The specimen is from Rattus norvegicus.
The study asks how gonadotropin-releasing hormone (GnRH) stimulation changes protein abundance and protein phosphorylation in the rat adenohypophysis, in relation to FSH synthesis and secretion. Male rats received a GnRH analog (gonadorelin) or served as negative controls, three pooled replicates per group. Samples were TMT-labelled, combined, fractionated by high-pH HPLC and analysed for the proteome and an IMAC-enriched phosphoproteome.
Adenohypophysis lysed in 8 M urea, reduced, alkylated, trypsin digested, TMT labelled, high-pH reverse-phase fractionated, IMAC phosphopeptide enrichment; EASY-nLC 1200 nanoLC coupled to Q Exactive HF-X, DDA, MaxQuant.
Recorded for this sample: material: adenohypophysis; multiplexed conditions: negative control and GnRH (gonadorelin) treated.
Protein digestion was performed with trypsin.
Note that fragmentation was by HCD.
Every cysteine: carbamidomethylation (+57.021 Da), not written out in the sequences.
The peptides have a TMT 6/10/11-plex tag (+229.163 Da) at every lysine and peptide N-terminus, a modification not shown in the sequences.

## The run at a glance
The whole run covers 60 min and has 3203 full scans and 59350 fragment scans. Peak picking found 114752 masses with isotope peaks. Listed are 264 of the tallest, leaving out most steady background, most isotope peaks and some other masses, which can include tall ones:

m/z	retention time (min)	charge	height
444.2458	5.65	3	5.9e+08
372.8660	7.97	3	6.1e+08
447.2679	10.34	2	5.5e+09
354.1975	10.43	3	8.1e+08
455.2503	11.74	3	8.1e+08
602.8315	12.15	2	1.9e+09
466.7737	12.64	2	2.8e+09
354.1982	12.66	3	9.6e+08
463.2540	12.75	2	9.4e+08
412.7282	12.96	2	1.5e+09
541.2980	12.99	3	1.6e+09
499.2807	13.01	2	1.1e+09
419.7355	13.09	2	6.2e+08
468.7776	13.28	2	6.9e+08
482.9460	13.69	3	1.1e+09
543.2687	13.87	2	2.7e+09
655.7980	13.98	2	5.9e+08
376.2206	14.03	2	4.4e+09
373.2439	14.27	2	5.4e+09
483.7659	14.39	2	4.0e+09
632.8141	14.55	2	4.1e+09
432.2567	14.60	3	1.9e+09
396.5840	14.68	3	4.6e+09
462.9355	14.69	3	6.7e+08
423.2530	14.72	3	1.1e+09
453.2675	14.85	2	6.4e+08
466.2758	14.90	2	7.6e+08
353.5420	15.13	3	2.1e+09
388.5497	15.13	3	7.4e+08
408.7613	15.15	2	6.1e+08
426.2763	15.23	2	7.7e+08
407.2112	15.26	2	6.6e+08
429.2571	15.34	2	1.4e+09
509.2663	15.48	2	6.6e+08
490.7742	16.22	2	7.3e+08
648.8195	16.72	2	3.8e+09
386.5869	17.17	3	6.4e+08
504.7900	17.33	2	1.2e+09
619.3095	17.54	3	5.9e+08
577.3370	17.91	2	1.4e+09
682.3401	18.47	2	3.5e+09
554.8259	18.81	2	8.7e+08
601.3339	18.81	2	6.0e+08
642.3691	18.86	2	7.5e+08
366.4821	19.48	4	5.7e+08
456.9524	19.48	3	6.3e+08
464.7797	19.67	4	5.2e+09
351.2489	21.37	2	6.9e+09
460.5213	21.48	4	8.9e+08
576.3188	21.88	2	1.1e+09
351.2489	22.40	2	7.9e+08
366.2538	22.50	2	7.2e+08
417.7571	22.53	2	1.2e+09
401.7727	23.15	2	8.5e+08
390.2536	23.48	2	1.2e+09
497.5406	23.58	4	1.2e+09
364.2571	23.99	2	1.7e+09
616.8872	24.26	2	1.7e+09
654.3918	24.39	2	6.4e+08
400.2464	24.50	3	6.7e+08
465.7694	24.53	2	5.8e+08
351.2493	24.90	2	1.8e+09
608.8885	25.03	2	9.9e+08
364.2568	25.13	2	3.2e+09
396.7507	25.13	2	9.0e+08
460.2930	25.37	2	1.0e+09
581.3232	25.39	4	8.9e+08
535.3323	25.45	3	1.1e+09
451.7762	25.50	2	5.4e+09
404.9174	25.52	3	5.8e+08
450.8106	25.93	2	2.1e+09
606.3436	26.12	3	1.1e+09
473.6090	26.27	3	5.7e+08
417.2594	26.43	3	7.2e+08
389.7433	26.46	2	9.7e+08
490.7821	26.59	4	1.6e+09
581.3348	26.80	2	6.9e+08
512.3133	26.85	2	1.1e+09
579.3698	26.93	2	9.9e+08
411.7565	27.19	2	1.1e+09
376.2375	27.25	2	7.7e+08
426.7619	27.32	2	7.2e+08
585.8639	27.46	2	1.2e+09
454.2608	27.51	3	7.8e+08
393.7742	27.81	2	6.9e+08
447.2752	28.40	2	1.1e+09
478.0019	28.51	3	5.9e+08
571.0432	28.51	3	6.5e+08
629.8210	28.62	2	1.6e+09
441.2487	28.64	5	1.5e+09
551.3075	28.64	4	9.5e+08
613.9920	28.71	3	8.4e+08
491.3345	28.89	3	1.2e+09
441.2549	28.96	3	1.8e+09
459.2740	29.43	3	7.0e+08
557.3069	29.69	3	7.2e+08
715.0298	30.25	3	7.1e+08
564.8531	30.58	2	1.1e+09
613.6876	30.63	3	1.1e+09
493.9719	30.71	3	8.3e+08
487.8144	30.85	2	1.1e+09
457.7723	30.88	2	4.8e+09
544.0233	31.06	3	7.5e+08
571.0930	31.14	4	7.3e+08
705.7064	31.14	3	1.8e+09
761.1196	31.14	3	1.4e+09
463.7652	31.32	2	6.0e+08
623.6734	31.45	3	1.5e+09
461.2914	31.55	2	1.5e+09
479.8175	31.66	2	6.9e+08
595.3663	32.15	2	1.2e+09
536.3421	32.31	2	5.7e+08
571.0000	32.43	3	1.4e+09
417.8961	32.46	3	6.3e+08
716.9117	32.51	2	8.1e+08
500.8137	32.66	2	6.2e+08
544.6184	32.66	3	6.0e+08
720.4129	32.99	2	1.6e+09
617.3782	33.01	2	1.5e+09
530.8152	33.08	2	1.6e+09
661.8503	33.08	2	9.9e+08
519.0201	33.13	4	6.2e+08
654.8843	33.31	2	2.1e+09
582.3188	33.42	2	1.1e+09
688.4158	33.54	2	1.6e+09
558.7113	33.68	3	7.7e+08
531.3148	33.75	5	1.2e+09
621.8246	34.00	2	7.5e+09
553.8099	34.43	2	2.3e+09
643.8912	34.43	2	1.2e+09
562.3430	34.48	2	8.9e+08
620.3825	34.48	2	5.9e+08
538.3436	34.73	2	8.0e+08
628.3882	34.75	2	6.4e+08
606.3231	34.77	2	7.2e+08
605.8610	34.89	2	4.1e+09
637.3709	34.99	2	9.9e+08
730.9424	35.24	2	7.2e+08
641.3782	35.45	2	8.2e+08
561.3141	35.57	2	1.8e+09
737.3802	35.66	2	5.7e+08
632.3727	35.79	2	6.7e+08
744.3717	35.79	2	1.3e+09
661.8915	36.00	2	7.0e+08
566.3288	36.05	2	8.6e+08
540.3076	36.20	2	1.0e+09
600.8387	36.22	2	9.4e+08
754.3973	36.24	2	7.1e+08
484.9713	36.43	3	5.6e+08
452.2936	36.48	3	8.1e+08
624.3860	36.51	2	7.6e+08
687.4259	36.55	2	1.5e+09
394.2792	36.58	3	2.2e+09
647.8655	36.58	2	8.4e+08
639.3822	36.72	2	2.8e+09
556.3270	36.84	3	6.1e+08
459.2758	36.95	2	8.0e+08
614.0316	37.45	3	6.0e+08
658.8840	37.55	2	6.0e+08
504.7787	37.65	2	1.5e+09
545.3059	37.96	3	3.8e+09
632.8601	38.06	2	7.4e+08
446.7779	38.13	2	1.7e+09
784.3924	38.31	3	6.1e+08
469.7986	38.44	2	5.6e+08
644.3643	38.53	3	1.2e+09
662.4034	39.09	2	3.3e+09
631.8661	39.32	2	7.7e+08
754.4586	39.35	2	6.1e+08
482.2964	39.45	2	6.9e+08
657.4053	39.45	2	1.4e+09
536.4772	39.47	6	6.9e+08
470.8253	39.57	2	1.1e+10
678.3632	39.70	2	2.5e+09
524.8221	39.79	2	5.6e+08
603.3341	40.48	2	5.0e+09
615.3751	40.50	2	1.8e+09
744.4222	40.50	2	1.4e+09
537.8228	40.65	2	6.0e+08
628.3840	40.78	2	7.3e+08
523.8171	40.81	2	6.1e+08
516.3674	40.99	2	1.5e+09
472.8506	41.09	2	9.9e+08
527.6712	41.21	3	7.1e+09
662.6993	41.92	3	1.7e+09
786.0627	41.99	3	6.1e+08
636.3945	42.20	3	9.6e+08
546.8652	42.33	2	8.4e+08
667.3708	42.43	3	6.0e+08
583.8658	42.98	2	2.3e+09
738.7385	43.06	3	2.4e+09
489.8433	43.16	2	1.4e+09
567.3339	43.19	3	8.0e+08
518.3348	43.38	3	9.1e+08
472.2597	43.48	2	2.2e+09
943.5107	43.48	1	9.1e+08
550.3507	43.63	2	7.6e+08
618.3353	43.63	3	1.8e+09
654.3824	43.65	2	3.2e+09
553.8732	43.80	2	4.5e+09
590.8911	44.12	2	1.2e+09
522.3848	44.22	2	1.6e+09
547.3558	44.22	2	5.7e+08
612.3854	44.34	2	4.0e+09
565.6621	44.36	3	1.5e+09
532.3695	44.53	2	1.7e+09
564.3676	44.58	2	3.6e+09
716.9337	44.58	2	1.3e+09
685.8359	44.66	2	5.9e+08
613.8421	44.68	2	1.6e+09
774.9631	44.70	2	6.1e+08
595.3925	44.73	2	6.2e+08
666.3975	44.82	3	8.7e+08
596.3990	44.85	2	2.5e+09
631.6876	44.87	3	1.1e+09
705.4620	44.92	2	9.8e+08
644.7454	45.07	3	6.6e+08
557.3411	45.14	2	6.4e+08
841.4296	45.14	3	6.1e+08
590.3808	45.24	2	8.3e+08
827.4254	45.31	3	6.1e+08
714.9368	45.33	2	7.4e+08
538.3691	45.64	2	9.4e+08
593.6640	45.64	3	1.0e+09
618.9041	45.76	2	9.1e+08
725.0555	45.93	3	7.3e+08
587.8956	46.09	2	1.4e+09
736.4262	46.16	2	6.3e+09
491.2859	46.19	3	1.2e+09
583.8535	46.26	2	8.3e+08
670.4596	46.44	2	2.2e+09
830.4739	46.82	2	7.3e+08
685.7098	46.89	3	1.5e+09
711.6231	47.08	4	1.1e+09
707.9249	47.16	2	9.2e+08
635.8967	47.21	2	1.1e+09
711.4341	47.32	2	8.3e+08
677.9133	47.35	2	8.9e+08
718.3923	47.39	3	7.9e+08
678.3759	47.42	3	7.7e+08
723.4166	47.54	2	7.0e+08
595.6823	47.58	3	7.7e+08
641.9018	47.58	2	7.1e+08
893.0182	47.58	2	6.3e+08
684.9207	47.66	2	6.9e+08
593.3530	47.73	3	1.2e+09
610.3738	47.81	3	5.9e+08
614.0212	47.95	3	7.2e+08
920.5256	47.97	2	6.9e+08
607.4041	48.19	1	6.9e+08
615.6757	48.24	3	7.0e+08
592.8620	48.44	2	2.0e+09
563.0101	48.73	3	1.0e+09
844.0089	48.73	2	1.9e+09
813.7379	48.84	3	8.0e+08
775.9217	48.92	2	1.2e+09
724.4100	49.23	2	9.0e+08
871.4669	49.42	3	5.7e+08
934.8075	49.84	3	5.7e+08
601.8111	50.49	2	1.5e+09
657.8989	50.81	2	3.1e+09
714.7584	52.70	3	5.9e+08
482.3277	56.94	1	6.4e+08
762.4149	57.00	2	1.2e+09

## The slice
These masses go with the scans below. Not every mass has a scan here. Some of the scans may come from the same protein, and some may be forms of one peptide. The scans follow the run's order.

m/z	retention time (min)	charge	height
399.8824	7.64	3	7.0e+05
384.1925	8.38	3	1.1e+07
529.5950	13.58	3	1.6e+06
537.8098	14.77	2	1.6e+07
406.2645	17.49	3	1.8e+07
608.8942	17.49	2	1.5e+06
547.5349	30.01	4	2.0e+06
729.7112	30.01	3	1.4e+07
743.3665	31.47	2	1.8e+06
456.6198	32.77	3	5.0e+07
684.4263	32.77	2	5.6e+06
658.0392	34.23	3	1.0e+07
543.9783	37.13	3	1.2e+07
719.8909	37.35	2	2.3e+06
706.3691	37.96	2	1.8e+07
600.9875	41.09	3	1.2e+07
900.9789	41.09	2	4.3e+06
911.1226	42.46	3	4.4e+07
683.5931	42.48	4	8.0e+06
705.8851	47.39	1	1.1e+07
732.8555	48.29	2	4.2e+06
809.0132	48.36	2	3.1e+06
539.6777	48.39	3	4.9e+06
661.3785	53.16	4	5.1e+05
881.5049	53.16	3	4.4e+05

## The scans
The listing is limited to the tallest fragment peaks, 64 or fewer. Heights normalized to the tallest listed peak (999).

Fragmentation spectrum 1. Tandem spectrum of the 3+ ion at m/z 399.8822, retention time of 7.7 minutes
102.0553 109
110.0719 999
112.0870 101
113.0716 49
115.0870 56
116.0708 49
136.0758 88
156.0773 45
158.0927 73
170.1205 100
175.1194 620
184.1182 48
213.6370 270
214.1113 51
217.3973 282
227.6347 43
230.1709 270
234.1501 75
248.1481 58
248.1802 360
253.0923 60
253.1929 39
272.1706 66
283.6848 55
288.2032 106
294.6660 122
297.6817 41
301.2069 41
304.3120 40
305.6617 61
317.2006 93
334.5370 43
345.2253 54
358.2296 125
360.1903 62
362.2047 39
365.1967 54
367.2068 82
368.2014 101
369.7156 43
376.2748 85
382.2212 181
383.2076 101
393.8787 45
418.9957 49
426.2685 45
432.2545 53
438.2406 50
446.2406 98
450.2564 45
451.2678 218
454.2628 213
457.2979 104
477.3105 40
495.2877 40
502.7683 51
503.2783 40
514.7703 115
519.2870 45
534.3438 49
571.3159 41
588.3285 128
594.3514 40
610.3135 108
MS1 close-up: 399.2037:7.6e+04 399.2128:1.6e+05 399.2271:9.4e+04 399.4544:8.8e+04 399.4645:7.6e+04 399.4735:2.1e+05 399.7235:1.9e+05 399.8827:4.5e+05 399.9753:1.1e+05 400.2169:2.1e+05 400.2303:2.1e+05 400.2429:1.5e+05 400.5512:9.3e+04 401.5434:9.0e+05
Peptide call: QHDHYLR
ID confidence: near certain
Competing matches: none
Source protein: Tetratricopeptide repeat protein 17 (Ttc17, B5DEL3)
Assignments:
175.1194 → y1
288.2032 → y2
451.2678 → y3
588.3285 → y4
294.6660 → y4^2
358.2296 → b1
495.2877 → b2
248.1481 → b2^2
610.3135 → b3
305.6617 → b3^2
158.0927 → y1-NH3
393.8787 → p-H2O^3
110.0719 → H immonium
112.0870 → R-NH3 immonium
136.0758 → Y immonium
230.1709 → whole tag

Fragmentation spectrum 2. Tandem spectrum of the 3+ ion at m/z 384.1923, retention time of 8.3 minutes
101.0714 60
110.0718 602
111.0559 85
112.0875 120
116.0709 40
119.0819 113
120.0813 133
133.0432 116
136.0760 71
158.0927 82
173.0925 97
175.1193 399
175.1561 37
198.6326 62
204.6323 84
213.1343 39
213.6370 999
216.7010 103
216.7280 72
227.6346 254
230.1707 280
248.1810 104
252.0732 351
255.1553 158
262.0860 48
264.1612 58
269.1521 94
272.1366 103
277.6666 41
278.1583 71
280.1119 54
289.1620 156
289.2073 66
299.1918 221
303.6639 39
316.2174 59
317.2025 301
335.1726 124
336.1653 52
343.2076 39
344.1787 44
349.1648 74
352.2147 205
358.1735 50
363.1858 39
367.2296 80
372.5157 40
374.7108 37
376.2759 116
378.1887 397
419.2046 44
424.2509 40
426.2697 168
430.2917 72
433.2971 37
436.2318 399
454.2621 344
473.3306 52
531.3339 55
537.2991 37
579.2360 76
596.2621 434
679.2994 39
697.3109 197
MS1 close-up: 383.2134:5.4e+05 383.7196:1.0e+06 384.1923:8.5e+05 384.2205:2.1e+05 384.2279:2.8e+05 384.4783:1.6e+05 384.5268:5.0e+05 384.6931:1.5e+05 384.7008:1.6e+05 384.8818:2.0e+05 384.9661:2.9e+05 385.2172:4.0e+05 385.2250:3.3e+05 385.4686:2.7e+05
Peptide call: SHTCFNR
ID confidence: near certain
Competing matches: none
Source protein: E3 ubiquitin-protein ligase (Wwp2, A0ABK0LVG9)
Assignments:
175.1193 → y1
289.1620 → y2
436.2318 → y3
596.2621 → y4
697.3109 → y5
317.2025 → b1
454.2621 → b2
227.6346 → b2^2
278.1583 → b3^2
358.1735 → b4^2
158.0927 → y1-NH3
272.1366 → y2-NH3
419.2046 → y3-NH3
579.2360 → y4-NH3
679.2994 → y5-H2O
537.2991 → b3-H2O
269.1521 → b3-H2O^2
289.2073 → a1
426.2697 → a2
378.1887 → p-H2O^3
262.0860 → internal TC
110.0718 → H immonium
112.0875 → R-NH3 immonium
120.0813 → F immonium
133.0432 → C(cam) immonium
230.1707 → whole tag

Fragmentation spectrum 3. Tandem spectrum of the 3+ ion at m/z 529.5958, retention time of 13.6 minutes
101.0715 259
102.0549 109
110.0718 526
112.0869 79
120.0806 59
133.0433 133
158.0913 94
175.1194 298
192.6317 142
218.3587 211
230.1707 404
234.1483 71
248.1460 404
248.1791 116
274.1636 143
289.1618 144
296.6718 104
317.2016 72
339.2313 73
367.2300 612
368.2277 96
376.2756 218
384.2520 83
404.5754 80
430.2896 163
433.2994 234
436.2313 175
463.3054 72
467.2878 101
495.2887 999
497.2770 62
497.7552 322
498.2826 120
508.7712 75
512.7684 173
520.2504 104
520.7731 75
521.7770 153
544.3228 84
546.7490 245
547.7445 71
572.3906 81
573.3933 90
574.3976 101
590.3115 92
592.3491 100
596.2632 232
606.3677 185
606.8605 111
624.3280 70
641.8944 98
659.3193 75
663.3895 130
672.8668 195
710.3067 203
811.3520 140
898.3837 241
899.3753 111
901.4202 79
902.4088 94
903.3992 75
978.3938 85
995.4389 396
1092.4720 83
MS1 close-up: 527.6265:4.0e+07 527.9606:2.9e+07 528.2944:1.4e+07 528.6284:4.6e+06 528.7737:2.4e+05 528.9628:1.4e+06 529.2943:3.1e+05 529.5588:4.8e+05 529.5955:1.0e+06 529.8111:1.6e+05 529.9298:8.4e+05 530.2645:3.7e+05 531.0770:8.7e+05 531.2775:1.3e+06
Peptide call: HQPPSTNCFGGR
ID confidence: near certain
Competing matches: none
Source protein: E3 ubiquitin-protein ligase (Wwp2, A0ABK0LVG9)
Assignments:
175.1194 → y1
289.1618 → y3
436.2313 → y4
596.2632 → y5
710.3067 → y6
811.3520 → y7
898.3837 → y8
995.4389 → y9
546.7490 → y10^2
367.2300 → b1
495.2887 → b2
248.1460 → b2^2
592.3491 → b3
296.6718 → b3^2
158.0913 → y1-NH3
339.2313 → a1
467.2878 → a2
101.0715 → Q immonium
110.0718 → H immonium
112.0869 → R-NH3 immonium
120.0806 → F immonium
133.0433 → C(cam) immonium
230.1707 → whole tag

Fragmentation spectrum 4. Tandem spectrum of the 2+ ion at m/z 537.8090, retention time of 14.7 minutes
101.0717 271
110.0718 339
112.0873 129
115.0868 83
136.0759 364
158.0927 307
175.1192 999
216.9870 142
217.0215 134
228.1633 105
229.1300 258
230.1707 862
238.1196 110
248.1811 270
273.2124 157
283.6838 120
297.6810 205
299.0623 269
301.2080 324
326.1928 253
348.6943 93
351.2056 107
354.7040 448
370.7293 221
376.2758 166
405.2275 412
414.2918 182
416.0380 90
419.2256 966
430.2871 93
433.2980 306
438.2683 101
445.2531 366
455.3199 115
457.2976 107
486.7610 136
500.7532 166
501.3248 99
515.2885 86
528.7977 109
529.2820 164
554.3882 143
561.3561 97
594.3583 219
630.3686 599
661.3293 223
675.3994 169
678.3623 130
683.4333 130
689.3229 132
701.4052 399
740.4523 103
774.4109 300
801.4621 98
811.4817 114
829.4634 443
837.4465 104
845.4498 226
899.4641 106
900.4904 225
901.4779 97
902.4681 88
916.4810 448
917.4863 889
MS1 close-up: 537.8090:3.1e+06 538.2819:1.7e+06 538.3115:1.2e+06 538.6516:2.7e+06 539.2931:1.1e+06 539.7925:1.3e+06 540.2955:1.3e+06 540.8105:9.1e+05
Peptide call: ALSEAQAR
ID confidence: near certain
Competing matches: none
Source protein: Serine/threonine-protein kinase N2 (Pkn2, O08874)
Assignments:
175.1192 → y1
445.2531 → y4
661.3293 → y6
774.4109 → y7
301.2080 → b1
414.2918 → b2
501.3248 → b3
630.3686 → b4
701.4052 → b5
829.4634 → b6
158.0927 → y1-NH3
229.1300 → y2-NH3
273.2124 → a1
101.0717 → Q immonium
112.0873 → R-NH3 immonium
230.1707 → whole tag

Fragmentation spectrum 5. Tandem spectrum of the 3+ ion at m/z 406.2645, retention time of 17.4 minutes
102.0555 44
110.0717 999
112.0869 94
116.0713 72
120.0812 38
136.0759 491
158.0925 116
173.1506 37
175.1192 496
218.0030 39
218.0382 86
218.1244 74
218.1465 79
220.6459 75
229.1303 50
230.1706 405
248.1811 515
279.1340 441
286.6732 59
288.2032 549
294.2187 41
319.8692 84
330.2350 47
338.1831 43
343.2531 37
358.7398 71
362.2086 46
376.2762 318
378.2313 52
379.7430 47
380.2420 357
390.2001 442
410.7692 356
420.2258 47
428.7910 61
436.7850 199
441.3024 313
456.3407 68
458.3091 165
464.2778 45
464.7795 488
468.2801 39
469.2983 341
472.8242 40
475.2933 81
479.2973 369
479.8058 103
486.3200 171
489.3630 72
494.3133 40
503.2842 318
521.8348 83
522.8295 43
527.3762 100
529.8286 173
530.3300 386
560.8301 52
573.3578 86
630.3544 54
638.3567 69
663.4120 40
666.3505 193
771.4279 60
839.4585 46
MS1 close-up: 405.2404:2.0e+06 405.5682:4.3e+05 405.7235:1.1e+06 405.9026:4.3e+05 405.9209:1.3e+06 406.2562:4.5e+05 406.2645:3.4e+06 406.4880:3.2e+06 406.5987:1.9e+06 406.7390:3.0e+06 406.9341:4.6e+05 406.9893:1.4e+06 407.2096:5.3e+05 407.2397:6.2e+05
Peptide call: KGDIVAR
ID confidence: very likely
Competing matches: none
Source protein: Serine/threonine-protein kinase N2 (Pkn2, O08874) (or a close relative)
Assignments:
175.1192 → y1
458.3091 → y4
630.3544 → y6
294.2187 → b1^2
380.2420 → b3^2
436.7850 → b4^2
486.3200 → b5^2
521.8348 → b6^2
158.0925 → y1-NH3
229.1303 → y2-NH3
112.0869 → R-NH3 immonium
230.1706 → whole tag

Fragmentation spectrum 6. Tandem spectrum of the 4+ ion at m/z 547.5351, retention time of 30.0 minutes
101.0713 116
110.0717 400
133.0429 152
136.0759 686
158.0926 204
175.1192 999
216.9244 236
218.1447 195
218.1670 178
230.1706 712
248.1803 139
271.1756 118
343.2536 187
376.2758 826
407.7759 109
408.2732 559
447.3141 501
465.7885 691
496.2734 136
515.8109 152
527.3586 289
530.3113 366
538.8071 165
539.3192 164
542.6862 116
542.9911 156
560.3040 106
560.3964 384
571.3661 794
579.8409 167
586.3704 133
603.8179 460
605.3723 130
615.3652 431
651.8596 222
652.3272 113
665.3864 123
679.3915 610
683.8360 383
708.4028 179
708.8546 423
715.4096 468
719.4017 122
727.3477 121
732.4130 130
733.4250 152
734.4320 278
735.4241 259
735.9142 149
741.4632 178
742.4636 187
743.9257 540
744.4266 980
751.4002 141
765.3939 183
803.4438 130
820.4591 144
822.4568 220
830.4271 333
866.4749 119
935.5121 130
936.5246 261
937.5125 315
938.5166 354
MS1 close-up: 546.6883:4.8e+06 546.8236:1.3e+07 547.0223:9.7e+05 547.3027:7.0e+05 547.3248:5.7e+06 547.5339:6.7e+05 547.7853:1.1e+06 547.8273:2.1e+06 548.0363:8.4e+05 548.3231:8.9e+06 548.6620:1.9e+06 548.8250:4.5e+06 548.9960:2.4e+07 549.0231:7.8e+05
Peptide call: ILDYSCSQDRDTQK
ID confidence: near certain
Competing matches: none
Source protein: ubiquitinyl hydrolase 1 (Usp9x, A0A0G2K2C7)
Assignments:
376.2758 → y1
605.3723 → y3
496.2734 → y6^2
560.3040 → y7^2
603.8179 → y8^2
683.8360 → y9^2
727.3477 → y10^2
343.2536 → b1
571.3661 → b3
734.4320 → b4
803.4438 → b5-H2O
101.0713 → Q immonium
133.0429 → C(cam) immonium
136.0759 → Y immonium
230.1706 → whole tag

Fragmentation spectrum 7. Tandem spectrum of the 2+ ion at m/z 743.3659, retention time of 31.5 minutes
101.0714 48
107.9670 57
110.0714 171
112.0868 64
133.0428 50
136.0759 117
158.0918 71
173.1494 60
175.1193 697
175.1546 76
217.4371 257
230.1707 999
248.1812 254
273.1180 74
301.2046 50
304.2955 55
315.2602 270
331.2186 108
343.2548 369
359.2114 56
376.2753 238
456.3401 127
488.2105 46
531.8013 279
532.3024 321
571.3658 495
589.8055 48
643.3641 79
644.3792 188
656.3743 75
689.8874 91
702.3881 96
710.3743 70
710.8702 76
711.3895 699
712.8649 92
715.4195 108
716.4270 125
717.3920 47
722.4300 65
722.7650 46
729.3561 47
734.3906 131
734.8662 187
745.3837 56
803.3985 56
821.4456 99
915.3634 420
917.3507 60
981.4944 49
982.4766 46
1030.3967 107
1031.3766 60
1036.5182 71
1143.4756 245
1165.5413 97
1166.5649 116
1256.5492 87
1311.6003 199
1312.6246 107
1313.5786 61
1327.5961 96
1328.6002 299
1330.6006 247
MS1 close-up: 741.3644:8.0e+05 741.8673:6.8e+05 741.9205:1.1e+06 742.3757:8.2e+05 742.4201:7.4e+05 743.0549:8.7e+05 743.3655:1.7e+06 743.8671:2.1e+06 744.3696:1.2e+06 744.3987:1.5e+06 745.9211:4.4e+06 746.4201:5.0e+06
Peptide call: ILDYSCSQDR
ID confidence: near certain
Competing matches: none
Source protein: ubiquitinyl hydrolase 1 (Usp9x, A0A0G2K2C7)
Assignments:
175.1193 → y1
915.3634 → y7
1030.3967 → y8
1143.4756 → y9
343.2548 → b1
456.3401 → b2
571.3658 → b3
981.4944 → b6
1311.6003 → b9
158.0918 → y1-NH3
273.1180 → y2-NH3
488.2105 → y4-NH3
315.2602 → a1
101.0714 → Q immonium
112.0868 → R-NH3 immonium
133.0428 → C(cam) immonium
136.0759 → Y immonium
230.1707 → whole tag

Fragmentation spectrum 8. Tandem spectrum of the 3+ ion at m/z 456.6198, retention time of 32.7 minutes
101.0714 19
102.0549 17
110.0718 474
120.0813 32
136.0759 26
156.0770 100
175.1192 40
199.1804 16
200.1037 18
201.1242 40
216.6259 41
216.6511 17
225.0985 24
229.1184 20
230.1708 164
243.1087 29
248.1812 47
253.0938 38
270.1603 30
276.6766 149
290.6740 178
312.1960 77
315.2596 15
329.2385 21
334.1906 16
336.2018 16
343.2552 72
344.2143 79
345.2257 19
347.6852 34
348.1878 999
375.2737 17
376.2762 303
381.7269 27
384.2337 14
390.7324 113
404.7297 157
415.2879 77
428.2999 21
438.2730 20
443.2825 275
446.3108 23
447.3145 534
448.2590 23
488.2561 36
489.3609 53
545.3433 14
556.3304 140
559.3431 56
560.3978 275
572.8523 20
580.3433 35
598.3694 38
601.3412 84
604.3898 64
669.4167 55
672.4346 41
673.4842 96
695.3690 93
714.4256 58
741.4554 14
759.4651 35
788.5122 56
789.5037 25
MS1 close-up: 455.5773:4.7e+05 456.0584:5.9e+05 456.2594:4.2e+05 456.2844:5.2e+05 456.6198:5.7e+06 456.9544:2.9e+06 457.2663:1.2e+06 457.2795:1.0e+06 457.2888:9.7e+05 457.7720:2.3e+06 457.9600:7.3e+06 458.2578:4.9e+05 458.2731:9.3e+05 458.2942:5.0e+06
Peptide call: NVHDLLAK
ID confidence: near certain
Competing matches: none
Source protein: ubiquitinyl hydrolase 1 (Usp9x, A0A0G2K2C7)
Assignments:
376.2762 → y1
447.3145 → y2
560.3978 → y3
673.4842 → y4
788.5122 → y5
344.2143 → b1
443.2825 → b2
580.3433 → b3
290.6740 → b3^2
695.3690 → b4
348.1878 → b4^2
404.7297 → b5^2
415.2879 → a2
201.1242 → internal DL-CO
225.0985 → internal HD-CO
229.1184 → internal DL
253.0938 → internal HD
110.0718 → H immonium
230.1708 → whole tag

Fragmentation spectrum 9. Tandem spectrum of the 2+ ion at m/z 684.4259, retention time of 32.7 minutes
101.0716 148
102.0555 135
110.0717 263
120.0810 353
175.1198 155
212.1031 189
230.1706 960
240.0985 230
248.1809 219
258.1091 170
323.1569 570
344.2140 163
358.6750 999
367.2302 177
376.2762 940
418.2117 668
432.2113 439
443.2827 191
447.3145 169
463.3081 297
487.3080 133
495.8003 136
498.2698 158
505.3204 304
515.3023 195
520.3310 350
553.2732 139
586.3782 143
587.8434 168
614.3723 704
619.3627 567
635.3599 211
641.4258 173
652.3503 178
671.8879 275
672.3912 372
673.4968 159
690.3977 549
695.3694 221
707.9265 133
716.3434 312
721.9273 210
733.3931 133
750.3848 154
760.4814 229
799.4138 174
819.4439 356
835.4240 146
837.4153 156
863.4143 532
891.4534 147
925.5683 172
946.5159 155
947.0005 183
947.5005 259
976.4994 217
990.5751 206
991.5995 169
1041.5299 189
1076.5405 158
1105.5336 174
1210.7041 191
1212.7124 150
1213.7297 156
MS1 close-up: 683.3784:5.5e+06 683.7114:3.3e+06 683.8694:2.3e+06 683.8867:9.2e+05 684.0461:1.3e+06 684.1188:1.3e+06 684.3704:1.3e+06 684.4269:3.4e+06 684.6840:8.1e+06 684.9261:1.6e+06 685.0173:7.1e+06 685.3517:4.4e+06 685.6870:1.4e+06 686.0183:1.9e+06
The same neutral mass as scan 8, at another charge and at about the same time. Recurring here: scan 8's b1, b2, b4, y1 and y2.
Peptide call: NVHDLLAK
ID confidence: very likely
Competing matches: none
Source protein: ubiquitinyl hydrolase 1 (Usp9x, A0A0G2K2C7)
Assignments:
376.2762 → y1
447.3145 → y2
925.5683 → y6
344.2140 → b1
443.2827 → b2
695.3694 → b4
110.0717 → H immonium
230.1706 → whole tag
Likely also present: HMM[Oxidation]AFIEQEANEK, charge 3, m/z 684.68; its peaks: b2 498.2698, y2 505.3204, y3 619.3627, y4 690.3977, b4 716.3434, y5 819.4439, b5 863.4143, y6 947.5005, b6 976.4994, y7 1076.5405, b7 1105.5336

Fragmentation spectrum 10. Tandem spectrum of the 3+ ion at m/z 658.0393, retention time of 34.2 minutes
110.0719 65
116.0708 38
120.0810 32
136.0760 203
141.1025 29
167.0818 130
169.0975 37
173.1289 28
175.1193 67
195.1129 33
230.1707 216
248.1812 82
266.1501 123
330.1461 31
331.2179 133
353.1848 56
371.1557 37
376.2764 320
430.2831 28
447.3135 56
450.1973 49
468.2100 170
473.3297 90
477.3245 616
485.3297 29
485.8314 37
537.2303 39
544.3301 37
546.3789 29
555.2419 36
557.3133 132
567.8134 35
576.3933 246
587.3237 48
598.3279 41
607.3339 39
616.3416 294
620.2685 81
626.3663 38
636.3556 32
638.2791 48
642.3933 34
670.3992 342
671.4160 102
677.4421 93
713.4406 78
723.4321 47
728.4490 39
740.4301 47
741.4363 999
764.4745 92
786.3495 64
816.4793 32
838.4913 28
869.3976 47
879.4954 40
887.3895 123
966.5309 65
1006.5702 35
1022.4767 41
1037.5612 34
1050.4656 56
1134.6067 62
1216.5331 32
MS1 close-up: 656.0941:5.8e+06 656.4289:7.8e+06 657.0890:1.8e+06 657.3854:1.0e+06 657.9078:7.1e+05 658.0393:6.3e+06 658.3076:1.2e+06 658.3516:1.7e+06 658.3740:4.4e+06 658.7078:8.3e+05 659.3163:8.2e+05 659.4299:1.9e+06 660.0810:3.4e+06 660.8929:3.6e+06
Peptide call: TPELAPPASDSTVTK
ID confidence: near certain
Competing matches: none
Source protein: Serine/threonine-protein kinase N2 (Pkn2, O08874)
Assignments:
376.2764 → y1
477.3245 → y2
576.3933 → y3
677.4421 → y4
764.4745 → y5
879.4954 → y6
966.5309 → y7
1037.5612 → y8
567.8134 → y9^2
616.3416 → y10^2
331.2179 → b1
557.3133 → b3
670.3992 → b4
741.4363 → b5
838.4913 → b6
1006.5702 → b8
607.3339 → y10-H2O^2
723.4321 → b5-H2O
713.4406 → a5
141.1025 → internal AP-CO
169.0975 → internal AP
195.1129 → internal PP
266.1501 → internal APP
353.1848 → internal PPAS
371.1557 → internal PASD
468.2100 → internal PPASD
555.2419 → internal PPASDS
230.1707 → whole tag

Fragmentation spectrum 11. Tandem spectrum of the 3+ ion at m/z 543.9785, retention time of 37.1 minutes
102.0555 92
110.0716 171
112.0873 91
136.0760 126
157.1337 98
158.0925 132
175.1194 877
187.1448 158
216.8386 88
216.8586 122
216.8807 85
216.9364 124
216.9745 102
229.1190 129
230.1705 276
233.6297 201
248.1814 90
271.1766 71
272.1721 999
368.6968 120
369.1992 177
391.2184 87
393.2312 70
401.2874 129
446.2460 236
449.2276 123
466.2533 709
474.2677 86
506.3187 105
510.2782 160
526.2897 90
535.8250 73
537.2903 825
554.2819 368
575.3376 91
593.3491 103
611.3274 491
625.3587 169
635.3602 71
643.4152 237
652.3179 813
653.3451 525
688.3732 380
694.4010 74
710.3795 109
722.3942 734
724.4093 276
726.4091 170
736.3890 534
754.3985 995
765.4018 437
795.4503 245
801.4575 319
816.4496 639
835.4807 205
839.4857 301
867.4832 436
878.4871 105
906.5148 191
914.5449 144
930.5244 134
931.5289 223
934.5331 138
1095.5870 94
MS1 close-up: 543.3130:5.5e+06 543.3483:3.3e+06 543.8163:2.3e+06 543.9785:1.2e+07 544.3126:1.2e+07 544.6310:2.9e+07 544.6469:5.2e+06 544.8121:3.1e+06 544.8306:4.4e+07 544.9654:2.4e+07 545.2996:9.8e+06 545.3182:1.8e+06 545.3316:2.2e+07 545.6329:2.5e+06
Peptide call: YISEIAITTRPH
ID confidence: near certain
Competing matches: none
Source protein: ubiquitinyl hydrolase 1 (Usp9x, A0A0G2K2C7)
Assignments:
510.2782 → y4
611.3274 → y5
724.4093 → y6
795.4503 → y7
393.2312 → b1
506.3187 → b2
593.3491 → b3
722.3942 → b4
835.4807 → b5
906.5148 → b6
391.2184 → y3-H2O
575.3376 → b3-H2O
694.4010 → a4
102.0555 → E immonium
110.0716 → H immonium
112.0873 → R-NH3 immonium
136.0760 → Y immonium
230.1705 → whole tag

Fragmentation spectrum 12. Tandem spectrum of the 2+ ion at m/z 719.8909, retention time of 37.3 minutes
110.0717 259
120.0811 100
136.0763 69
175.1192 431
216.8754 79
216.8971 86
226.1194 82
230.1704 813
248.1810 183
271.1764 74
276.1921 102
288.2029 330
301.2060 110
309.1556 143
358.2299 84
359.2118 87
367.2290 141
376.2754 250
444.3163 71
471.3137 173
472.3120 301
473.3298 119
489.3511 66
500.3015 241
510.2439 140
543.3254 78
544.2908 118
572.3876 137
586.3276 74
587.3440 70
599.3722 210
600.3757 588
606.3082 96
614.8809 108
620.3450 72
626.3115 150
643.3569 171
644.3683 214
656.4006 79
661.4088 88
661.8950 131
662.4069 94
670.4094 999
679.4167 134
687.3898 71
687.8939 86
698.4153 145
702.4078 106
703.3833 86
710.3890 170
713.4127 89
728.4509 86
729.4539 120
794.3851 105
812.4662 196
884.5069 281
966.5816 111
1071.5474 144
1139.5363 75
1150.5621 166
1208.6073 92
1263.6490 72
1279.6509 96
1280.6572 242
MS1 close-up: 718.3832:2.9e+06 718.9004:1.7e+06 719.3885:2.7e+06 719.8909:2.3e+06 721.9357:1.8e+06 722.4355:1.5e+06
Peptide call: HSGDYFTLLR selected as M+1
ID confidence: toss-up
Competing matches: none
Source protein: ubiquitinyl hydrolase 1 (Usp9x, A0A0G2K2C7), if the peptide is right
Assignments:
175.1192 → y1
288.2029 → y2
812.4662 → y6
1071.5474 → y9
367.2290 → b1
626.3115 → b4
1150.5621 → b8
1263.6490 → b9
271.1764 → y2-NH3
510.2439 → b7-H2O^2
710.3890 → p-H2O^2
110.0717 → H immonium
120.0811 → F immonium
136.0763 → Y immonium
230.1704 → whole tag

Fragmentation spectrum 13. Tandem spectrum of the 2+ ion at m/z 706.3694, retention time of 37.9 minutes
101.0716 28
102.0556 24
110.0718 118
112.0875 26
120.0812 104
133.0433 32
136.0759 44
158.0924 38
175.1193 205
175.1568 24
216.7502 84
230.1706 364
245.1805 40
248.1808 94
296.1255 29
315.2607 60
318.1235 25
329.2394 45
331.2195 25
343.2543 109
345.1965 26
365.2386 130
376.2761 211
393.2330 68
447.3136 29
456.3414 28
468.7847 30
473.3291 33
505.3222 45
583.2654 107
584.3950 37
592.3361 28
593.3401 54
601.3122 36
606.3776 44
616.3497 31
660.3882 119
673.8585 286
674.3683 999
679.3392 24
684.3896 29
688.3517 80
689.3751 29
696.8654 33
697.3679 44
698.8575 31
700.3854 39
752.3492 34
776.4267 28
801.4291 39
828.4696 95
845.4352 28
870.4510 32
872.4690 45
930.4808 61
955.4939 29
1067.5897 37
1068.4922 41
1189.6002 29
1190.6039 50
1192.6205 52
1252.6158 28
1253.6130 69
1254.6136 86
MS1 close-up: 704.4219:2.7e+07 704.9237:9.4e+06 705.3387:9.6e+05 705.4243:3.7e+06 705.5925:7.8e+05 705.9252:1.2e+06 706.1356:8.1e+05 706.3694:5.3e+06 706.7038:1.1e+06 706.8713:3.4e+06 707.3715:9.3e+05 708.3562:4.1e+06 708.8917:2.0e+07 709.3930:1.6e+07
Peptide call: YM[Oxidation]PDICVIR
ID confidence: likely
Competing matches: ILQEDFTCR selected as M+1 [long shot]
Source protein: ubiquitinyl hydrolase 1 (Usp9x, A0A0G2K2C7), if the peptide is right
Assignments, assuming the first:
175.1193 → y1
660.3882 → y5
872.4690 → y7
393.2330 → b1
752.3492 → b4
158.0924 → y1-NH3
688.3517 → b4-CH4SO
365.2386 → a1
674.3683 → p-CH4SO^2
697.3679 → p-H2O^2
112.0875 → R-NH3 immonium
133.0433 → C(cam) immonium
136.0759 → Y immonium
230.1706 → whole tag

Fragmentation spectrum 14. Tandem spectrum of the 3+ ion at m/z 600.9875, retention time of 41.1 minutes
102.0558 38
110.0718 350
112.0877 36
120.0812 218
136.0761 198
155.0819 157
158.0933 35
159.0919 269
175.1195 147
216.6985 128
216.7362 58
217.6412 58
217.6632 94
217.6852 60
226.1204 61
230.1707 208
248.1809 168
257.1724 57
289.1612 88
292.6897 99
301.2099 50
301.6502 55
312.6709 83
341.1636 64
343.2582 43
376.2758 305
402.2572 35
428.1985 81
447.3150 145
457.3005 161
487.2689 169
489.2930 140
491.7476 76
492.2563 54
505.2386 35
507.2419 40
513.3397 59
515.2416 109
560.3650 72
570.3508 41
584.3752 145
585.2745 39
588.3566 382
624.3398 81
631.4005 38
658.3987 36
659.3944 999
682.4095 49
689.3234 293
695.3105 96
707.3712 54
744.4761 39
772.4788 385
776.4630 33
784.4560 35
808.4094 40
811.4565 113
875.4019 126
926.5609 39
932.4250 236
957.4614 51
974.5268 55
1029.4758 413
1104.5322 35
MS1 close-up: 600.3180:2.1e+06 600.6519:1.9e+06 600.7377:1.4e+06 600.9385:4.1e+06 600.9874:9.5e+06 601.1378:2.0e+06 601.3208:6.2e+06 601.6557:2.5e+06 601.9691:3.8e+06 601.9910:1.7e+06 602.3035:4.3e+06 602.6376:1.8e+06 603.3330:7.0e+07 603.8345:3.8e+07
Peptide call: ATSVALPGWSPSENR
ID confidence: near certain
Competing matches: none
Source protein: Serine/threonine-protein kinase N2 (Pkn2, O08874)
Assignments:
175.1195 → y1
289.1612 → y2
505.2386 → y4
301.6502 → y5^2
689.3234 → y6
875.4019 → y7
932.4250 → y8
1029.4758 → y9
515.2416 → y9^2
301.2099 → b1
402.2572 → b2
489.2930 → b3
588.3566 → b4
659.3944 → b5
772.4788 → b6
926.5609 → b8
158.0933 → y1-NH3
570.3508 → b4-H2O
560.3650 → a4
631.4005 → a5
155.0819 → internal PG
341.1636 → internal PGW
102.0558 → E immonium
112.0877 → R-NH3 immonium
159.0919 → W immonium
230.1707 → whole tag

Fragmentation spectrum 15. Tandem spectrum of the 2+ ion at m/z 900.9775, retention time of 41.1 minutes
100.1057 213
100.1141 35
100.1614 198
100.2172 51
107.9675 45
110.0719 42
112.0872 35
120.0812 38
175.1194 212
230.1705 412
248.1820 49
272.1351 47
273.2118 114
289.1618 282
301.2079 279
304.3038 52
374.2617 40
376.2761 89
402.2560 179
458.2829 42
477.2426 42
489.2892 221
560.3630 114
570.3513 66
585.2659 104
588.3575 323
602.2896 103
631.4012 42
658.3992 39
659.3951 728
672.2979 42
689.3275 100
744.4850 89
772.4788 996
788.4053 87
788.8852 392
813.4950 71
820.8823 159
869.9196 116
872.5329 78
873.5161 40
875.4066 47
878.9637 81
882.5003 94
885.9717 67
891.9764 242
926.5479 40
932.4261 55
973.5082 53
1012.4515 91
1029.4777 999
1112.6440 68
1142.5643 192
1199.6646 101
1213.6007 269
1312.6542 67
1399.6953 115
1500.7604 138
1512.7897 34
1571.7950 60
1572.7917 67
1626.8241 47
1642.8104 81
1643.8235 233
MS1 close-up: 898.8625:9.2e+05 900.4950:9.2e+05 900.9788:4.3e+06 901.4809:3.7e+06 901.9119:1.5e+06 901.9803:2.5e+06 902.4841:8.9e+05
Same neutral mass as scan 14, in a different charge state and at about the same time. Shared peaks include scan 14's b6, b8, y1, y2, y6, y7, y8 and y9.
Peptide call: ATSVALPGWSPSENR
ID confidence: near certain
Competing matches: none
Source protein: Serine/threonine-protein kinase N2 (Pkn2, O08874)
Assignments:
175.1194 → y1
289.1618 → y2
602.2896 → y5
689.3275 → y6
875.4066 → y7
932.4261 → y8
1029.4777 → y9
1142.5643 → y10
1213.6007 → y11
1312.6542 → y12
1399.6953 → y13
1500.7604 → y14
301.2079 → b1
402.2560 → b2
489.2892 → b3
588.3575 → b4
659.3951 → b5
772.4788 → b6
926.5479 → b8
1112.6440 → b9
1199.6646 → b10
1512.7897 → b13
1626.8241 → b14
272.1351 → y2-NH3
585.2659 → y5-NH3
672.2979 → y6-NH3
1012.4515 → y9-NH3
570.3513 → b4-H2O
273.2118 → a1
374.2617 → a2
560.3630 → a4
631.4012 → a5
744.4850 → a6
891.9764 → p-H2O^2
112.0872 → R-NH3 immonium
230.1705 → whole tag

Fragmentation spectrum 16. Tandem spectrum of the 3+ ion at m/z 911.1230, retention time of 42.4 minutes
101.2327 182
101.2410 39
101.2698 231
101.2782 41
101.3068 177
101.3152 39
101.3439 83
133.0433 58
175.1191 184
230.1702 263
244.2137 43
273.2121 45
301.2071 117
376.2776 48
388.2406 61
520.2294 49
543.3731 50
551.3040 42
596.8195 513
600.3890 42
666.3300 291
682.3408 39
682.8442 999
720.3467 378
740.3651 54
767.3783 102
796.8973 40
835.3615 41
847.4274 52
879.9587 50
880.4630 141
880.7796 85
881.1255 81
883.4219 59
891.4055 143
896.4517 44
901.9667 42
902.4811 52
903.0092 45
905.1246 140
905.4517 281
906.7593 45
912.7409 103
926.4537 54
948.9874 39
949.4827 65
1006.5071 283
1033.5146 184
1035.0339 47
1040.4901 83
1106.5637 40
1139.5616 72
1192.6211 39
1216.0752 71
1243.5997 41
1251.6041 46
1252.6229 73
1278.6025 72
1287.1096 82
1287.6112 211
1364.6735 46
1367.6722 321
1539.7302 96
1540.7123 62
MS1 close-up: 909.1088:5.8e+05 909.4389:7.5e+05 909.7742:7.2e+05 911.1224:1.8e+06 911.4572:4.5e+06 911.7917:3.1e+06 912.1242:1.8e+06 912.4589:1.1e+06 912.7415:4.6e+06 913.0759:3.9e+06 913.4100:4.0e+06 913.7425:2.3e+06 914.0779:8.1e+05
Peptide call: ASYDTLCVLDGDKDSINCAR
ID confidence: near certain
Competing matches: none
Source protein: ubiquitinyl hydrolase 1 (Usp9x, A0A0G2K2C7)
Assignments:
175.1191 → y1
520.2294 → y4
720.3467 → y6
1192.6211 → y8
596.8195 → y8^2
1364.6735 → y10
682.8442 → y10^2
796.8973 → y12^2
926.4537 → y14^2
1033.5146 → y16^2
1216.0752 → y19^2
301.2071 → b1
388.2406 → b2
551.3040 → b3
666.3300 → b4
767.3783 → b5
880.4630 → b6
1040.4901 → b7
1139.5616 → b8
1367.6722 → b10
1539.7302 → b12
948.9874 → b13^2
1006.5071 → b14^2
1106.5637 → b16^2
1243.5997 → b18^2
273.2121 → a1
905.1246 → p-H2O^3
905.4517 → p-NH3^3
133.0433 → C(cam) immonium
230.1702 → whole tag
949.4827 → b13^2+i

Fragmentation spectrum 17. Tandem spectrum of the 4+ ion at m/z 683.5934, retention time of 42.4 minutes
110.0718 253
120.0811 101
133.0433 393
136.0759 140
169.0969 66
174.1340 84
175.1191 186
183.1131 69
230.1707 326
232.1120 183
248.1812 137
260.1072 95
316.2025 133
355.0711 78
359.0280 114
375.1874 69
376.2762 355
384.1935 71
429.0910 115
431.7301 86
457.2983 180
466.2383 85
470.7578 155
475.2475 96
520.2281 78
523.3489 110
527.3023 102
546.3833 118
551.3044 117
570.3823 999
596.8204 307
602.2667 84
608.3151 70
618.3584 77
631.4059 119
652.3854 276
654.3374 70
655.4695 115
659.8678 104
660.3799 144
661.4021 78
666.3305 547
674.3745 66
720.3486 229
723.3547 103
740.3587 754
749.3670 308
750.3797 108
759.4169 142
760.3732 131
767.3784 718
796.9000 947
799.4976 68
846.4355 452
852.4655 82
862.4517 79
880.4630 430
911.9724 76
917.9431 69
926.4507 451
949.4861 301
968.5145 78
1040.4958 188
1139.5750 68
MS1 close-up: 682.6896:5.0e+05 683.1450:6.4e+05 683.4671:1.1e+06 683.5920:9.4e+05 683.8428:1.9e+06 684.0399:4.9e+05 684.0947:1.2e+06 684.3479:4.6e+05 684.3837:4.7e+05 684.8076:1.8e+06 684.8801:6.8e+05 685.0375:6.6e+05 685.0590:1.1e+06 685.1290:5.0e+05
The same neutral mass as scan 16, in a different charge state and at about the same time. Recurring here: scan 16's b6, b7, y1, y4, y6, y8^2, y12^2 and y14^2.
Peptide call: ASYDTLCVLDGDKDSINCAR
ID confidence: near certain
Competing matches: none
Source protein: ubiquitinyl hydrolase 1 (Usp9x, A0A0G2K2C7)
Assignments:
175.1191 → y1
520.2281 → y4
720.3486 → y6
596.8204 → y8^2
654.3374 → y9^2
740.3587 → y11^2
796.9000 → y12^2
846.4355 → y13^2
926.4507 → y14^2
551.3044 → b3
666.3305 → b4
767.3784 → b5
880.4630 → b6
1040.4958 → b7
917.9431 → y14-NH3^2
749.3670 → b5-H2O
862.4517 → b6-H2O
852.4655 → a6
232.1120 → internal CV-CO
260.1072 → internal CV
133.0433 → C(cam) immonium
136.0759 → Y immonium
230.1707 → whole tag

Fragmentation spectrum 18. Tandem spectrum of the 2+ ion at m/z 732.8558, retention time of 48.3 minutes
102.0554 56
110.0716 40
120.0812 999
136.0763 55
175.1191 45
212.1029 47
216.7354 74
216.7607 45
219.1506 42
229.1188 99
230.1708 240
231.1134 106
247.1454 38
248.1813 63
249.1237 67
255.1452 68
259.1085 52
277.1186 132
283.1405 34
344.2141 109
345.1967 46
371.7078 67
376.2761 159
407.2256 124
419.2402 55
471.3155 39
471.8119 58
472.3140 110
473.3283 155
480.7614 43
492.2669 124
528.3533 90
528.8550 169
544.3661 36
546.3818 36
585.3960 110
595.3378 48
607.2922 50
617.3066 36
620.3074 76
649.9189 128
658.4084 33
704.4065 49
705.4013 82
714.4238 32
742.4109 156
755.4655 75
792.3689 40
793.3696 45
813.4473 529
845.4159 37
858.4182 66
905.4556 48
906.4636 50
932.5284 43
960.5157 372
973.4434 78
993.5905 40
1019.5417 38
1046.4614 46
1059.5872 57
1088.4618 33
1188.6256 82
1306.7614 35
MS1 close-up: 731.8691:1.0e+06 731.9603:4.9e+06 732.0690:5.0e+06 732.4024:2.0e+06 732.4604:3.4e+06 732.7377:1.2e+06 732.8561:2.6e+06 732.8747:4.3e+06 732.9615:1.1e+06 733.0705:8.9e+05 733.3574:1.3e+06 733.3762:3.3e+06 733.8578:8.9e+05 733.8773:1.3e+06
Peptide call: FN[Deamidated]DYFEFPR
ID confidence: toss-up
Competing matches: none
Source protein: ubiquitinyl hydrolase 1 (Usp9x, A0A0G2K2C7), if the peptide is right
Assignments:
175.1191 → y1
419.2402 → y3
858.4182 → y6
973.4434 → y7
1088.4618 → y8
492.2669 → b2
607.2922 → b3
1046.4614 → b6
255.1452 → y2-NH3
102.0554 → E immonium
120.0812 → F immonium
136.0763 → Y immonium
230.1708 → whole tag

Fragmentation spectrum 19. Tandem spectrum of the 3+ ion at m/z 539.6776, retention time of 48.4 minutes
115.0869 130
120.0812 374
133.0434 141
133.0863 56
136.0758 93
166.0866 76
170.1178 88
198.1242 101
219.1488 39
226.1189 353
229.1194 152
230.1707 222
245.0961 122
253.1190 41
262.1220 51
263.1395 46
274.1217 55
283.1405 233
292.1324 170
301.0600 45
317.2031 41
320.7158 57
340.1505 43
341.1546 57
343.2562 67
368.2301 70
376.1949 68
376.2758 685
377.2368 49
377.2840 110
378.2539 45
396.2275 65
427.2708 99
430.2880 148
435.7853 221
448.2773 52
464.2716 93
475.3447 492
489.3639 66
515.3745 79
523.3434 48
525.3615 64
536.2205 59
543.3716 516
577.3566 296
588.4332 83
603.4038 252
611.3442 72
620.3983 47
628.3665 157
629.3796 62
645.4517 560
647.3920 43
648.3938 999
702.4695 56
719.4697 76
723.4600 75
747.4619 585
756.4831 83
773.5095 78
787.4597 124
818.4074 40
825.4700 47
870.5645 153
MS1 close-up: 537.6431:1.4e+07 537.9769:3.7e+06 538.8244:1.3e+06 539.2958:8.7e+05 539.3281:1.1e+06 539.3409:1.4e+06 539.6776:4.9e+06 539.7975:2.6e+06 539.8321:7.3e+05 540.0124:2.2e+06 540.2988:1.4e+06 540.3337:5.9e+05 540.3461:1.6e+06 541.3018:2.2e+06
Peptide call: SFLAVPQGLVK
ID confidence: near certain
Competing matches: none
Source protein: FKBP-associated protein, isoform CRA_a (Glmn, A6KPI8)
Assignments:
376.2758 → y1
475.3447 → y2
588.4332 → y3
645.4517 → y4
773.5095 → y5
870.5645 → y6
435.7853 → y6^2
317.2031 → b1
464.2716 → b2
577.3566 → b3
648.3938 → b4
747.4619 → b5
756.4831 → y5-NH3
427.2708 → y6-NH3^2
620.3983 → a4
719.4697 → a5
198.1242 → internal PQ-CO
226.1189 → internal PQ
283.1405 → internal PQG
396.2275 → internal AVPQ
120.0812 → F immonium
230.1707 → whole tag

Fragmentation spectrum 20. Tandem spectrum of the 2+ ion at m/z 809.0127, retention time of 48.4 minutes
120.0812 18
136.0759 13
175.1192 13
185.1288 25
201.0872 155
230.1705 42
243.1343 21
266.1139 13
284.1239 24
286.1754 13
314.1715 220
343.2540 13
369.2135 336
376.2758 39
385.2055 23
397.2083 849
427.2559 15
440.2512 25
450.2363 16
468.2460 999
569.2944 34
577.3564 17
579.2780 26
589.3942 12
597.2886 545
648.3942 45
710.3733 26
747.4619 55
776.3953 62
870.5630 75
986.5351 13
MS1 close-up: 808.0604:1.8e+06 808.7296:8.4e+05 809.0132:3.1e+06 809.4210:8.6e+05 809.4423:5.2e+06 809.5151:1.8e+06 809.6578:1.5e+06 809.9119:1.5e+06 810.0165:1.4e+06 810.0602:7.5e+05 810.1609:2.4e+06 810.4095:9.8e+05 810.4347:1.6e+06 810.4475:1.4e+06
The same neutral mass as scan 19, in a different charge state and at about the same time. Recurring here: scan 19's b3, b4, b5, y1 and y6.
Peptide call: SFLAVPQGLVK
ID confidence: very likely
Competing matches: none
Source protein: FKBP-associated protein, isoform CRA_a (Glmn, A6KPI8)
Assignments:
376.2758 → y1
870.5630 → y6
577.3564 → b3
648.3942 → b4
747.4619 → b5
120.0812 → F immonium
230.1705 → whole tag

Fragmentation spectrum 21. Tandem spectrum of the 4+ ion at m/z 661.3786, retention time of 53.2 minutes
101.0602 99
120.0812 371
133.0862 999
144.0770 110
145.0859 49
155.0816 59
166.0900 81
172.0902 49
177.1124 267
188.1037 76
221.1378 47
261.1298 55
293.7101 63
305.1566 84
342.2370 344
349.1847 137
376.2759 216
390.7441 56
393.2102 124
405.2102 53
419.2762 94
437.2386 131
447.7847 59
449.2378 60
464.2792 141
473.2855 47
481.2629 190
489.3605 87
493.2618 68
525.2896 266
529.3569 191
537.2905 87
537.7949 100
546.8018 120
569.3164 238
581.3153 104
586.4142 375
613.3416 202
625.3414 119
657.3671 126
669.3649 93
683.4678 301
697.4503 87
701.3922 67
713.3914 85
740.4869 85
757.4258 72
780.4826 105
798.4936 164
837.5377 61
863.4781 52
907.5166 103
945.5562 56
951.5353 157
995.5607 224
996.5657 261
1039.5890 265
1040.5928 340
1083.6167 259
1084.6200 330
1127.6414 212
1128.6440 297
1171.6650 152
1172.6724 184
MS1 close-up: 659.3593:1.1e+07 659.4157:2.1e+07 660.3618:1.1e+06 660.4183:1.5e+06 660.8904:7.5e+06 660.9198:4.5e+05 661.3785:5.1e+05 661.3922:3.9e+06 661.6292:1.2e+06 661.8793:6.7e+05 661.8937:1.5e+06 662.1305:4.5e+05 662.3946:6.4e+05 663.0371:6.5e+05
Peptide call: LSVPATFM[Oxidation]LVSLDEGPGPPIK
ID confidence: near certain
Competing matches: none
Source protein: ubiquitinyl hydrolase 1 (Usp9x, A0A0G2K2C7)
Assignments:
376.2759 → y1
489.3605 → y2
586.4142 → y3
293.7101 → y3^2
683.4678 → y4
342.2370 → y4^2
740.4869 → y5
837.5377 → y6
419.2762 → y6^2
447.7847 → y7^2
529.3569 → b3
697.4503 → b5
798.4936 → b6
945.5562 → b7
780.4826 → b6-H2O
349.1847 → internal PGPP
120.0812 → F immonium

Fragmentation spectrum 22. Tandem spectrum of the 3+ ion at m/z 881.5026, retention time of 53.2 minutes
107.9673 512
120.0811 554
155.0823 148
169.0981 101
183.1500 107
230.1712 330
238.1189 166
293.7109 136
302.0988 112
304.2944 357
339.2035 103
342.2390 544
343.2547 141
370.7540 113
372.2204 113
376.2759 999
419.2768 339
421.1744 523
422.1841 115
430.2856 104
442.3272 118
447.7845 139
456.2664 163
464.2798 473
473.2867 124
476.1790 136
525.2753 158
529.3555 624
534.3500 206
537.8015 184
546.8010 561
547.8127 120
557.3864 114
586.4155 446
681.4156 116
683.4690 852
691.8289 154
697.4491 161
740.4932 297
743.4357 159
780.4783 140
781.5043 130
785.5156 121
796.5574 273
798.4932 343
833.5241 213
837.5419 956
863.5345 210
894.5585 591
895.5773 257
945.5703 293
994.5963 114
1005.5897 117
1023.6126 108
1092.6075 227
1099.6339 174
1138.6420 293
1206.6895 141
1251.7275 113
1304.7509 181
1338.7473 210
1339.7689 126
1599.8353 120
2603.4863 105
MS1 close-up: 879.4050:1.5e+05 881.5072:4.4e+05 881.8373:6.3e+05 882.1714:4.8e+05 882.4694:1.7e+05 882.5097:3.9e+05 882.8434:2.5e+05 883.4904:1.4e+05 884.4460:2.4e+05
Same neutral mass as scan 21, in a different charge state and at about the same time. The peaks in common include scan 21's y3, y3^2, y4, y4^2, y5, y6, y6^2 and y7^2.
Peptide call: LSVPATFM[Oxidation]LVSLDEGPGPPIK
ID confidence: near certain
Competing matches: none
Source protein: ubiquitinyl hydrolase 1 (Usp9x, A0A0G2K2C7)
Assignments:
376.2759 → y1
586.4155 → y3
293.7109 → y3^2
683.4690 → y4
342.2390 → y4^2
740.4932 → y5
370.7540 → y5^2
837.5419 → y6
419.2768 → y6^2
894.5585 → y7
447.7845 → y7^2
1023.6126 → y8
1138.6420 → y9
1251.7275 → y10
1338.7473 → y11
343.2547 → b1
430.2856 → b2
529.3555 → b3
697.4491 → b5
798.4932 → b6
945.5703 → b7
1092.6075 → b8
1304.7509 → b10
1005.5897 → y8-H2O
780.4783 → b6-H2O
155.0823 → internal GP
169.0981 → internal PA
302.0988 → internal DEG
120.0811 → F immonium
230.1712 → whole tag

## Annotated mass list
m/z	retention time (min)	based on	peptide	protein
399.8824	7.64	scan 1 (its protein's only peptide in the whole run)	QHDHYLR	Ttc17 (rests on one peptide)
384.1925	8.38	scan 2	SHTCFNR	Wwp2
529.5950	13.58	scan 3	HQPPSTNCFGGR	Wwp2
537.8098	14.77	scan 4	ALSEAQAR	Pkn2
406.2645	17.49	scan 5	KGDIVAR	Pkn2 (or a close relative)
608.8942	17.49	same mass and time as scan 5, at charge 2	KGDIVAR	Pkn2 (or a close relative)
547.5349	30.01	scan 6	ILDYSCSQDRDTQK	Usp9x
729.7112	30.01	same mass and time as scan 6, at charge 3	ILDYSCSQDRDTQK	Usp9x
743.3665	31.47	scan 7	ILDYSCSQDR	Usp9x
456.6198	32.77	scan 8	NVHDLLAK	Usp9x
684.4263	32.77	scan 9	NVHDLLAK	Usp9x
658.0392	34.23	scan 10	TPELAPPASDSTVTK	Pkn2
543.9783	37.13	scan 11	YISEIAITTRPH	Usp9x
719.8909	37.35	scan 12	HSGDYFTLLR selected as M+1 (uncertain)	Usp9x, if the peptide is right
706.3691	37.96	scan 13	YM[Oxidation]PDICVIR (uncertain)	Usp9x, if the peptide is right
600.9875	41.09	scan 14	ATSVALPGWSPSENR	Pkn2
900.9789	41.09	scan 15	ATSVALPGWSPSENR	Pkn2
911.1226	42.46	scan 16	ASYDTLCVLDGDKDSINCAR	Usp9x
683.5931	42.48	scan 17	ASYDTLCVLDGDKDSINCAR	Usp9x
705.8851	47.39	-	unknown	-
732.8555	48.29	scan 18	FN[Deamidated]DYFEFPR (uncertain)	Usp9x, if the peptide is right
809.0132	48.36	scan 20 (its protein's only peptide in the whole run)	SFLAVPQGLVK	Glmn (rests on one peptide)
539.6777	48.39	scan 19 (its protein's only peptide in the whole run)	SFLAVPQGLVK	Glmn (rests on one peptide)
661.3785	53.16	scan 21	LSVPATFM[Oxidation]LVSLDEGPGPPIK	Usp9x
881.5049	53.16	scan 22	LSVPATFM[Oxidation]LVSLDEGPGPPIK	Usp9x

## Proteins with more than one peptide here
- Scans 2 and 3: 2 peptides of E3 ubiquitin-protein ligase (Wwp2, A0ABK0LVG9). These scans cover residues 179-190 and 851-857 of its 886 residues.
- Scans 4, 5, 10, 14 and 15: 4 peptides of Serine/threonine-protein kinase N2 (Pkn2, O08874). These scans cover residues 255-262, 352-366, 552-566 and 691-697 of its 985 residues. 1 of the peptides could also come from a close relative.
- Scans 6, 7, 8, 9, 11, 16, 17, 21 and 22: 6 peptides of ubiquitinyl hydrolase 1 (Usp9x, A0A0G2K2C7). These scans cover residues 448-455, 535-548, 830-849, 1973-1984 and 2204-2224 of its 2559 residues. Scans 12, 13 and 18 may belong here too.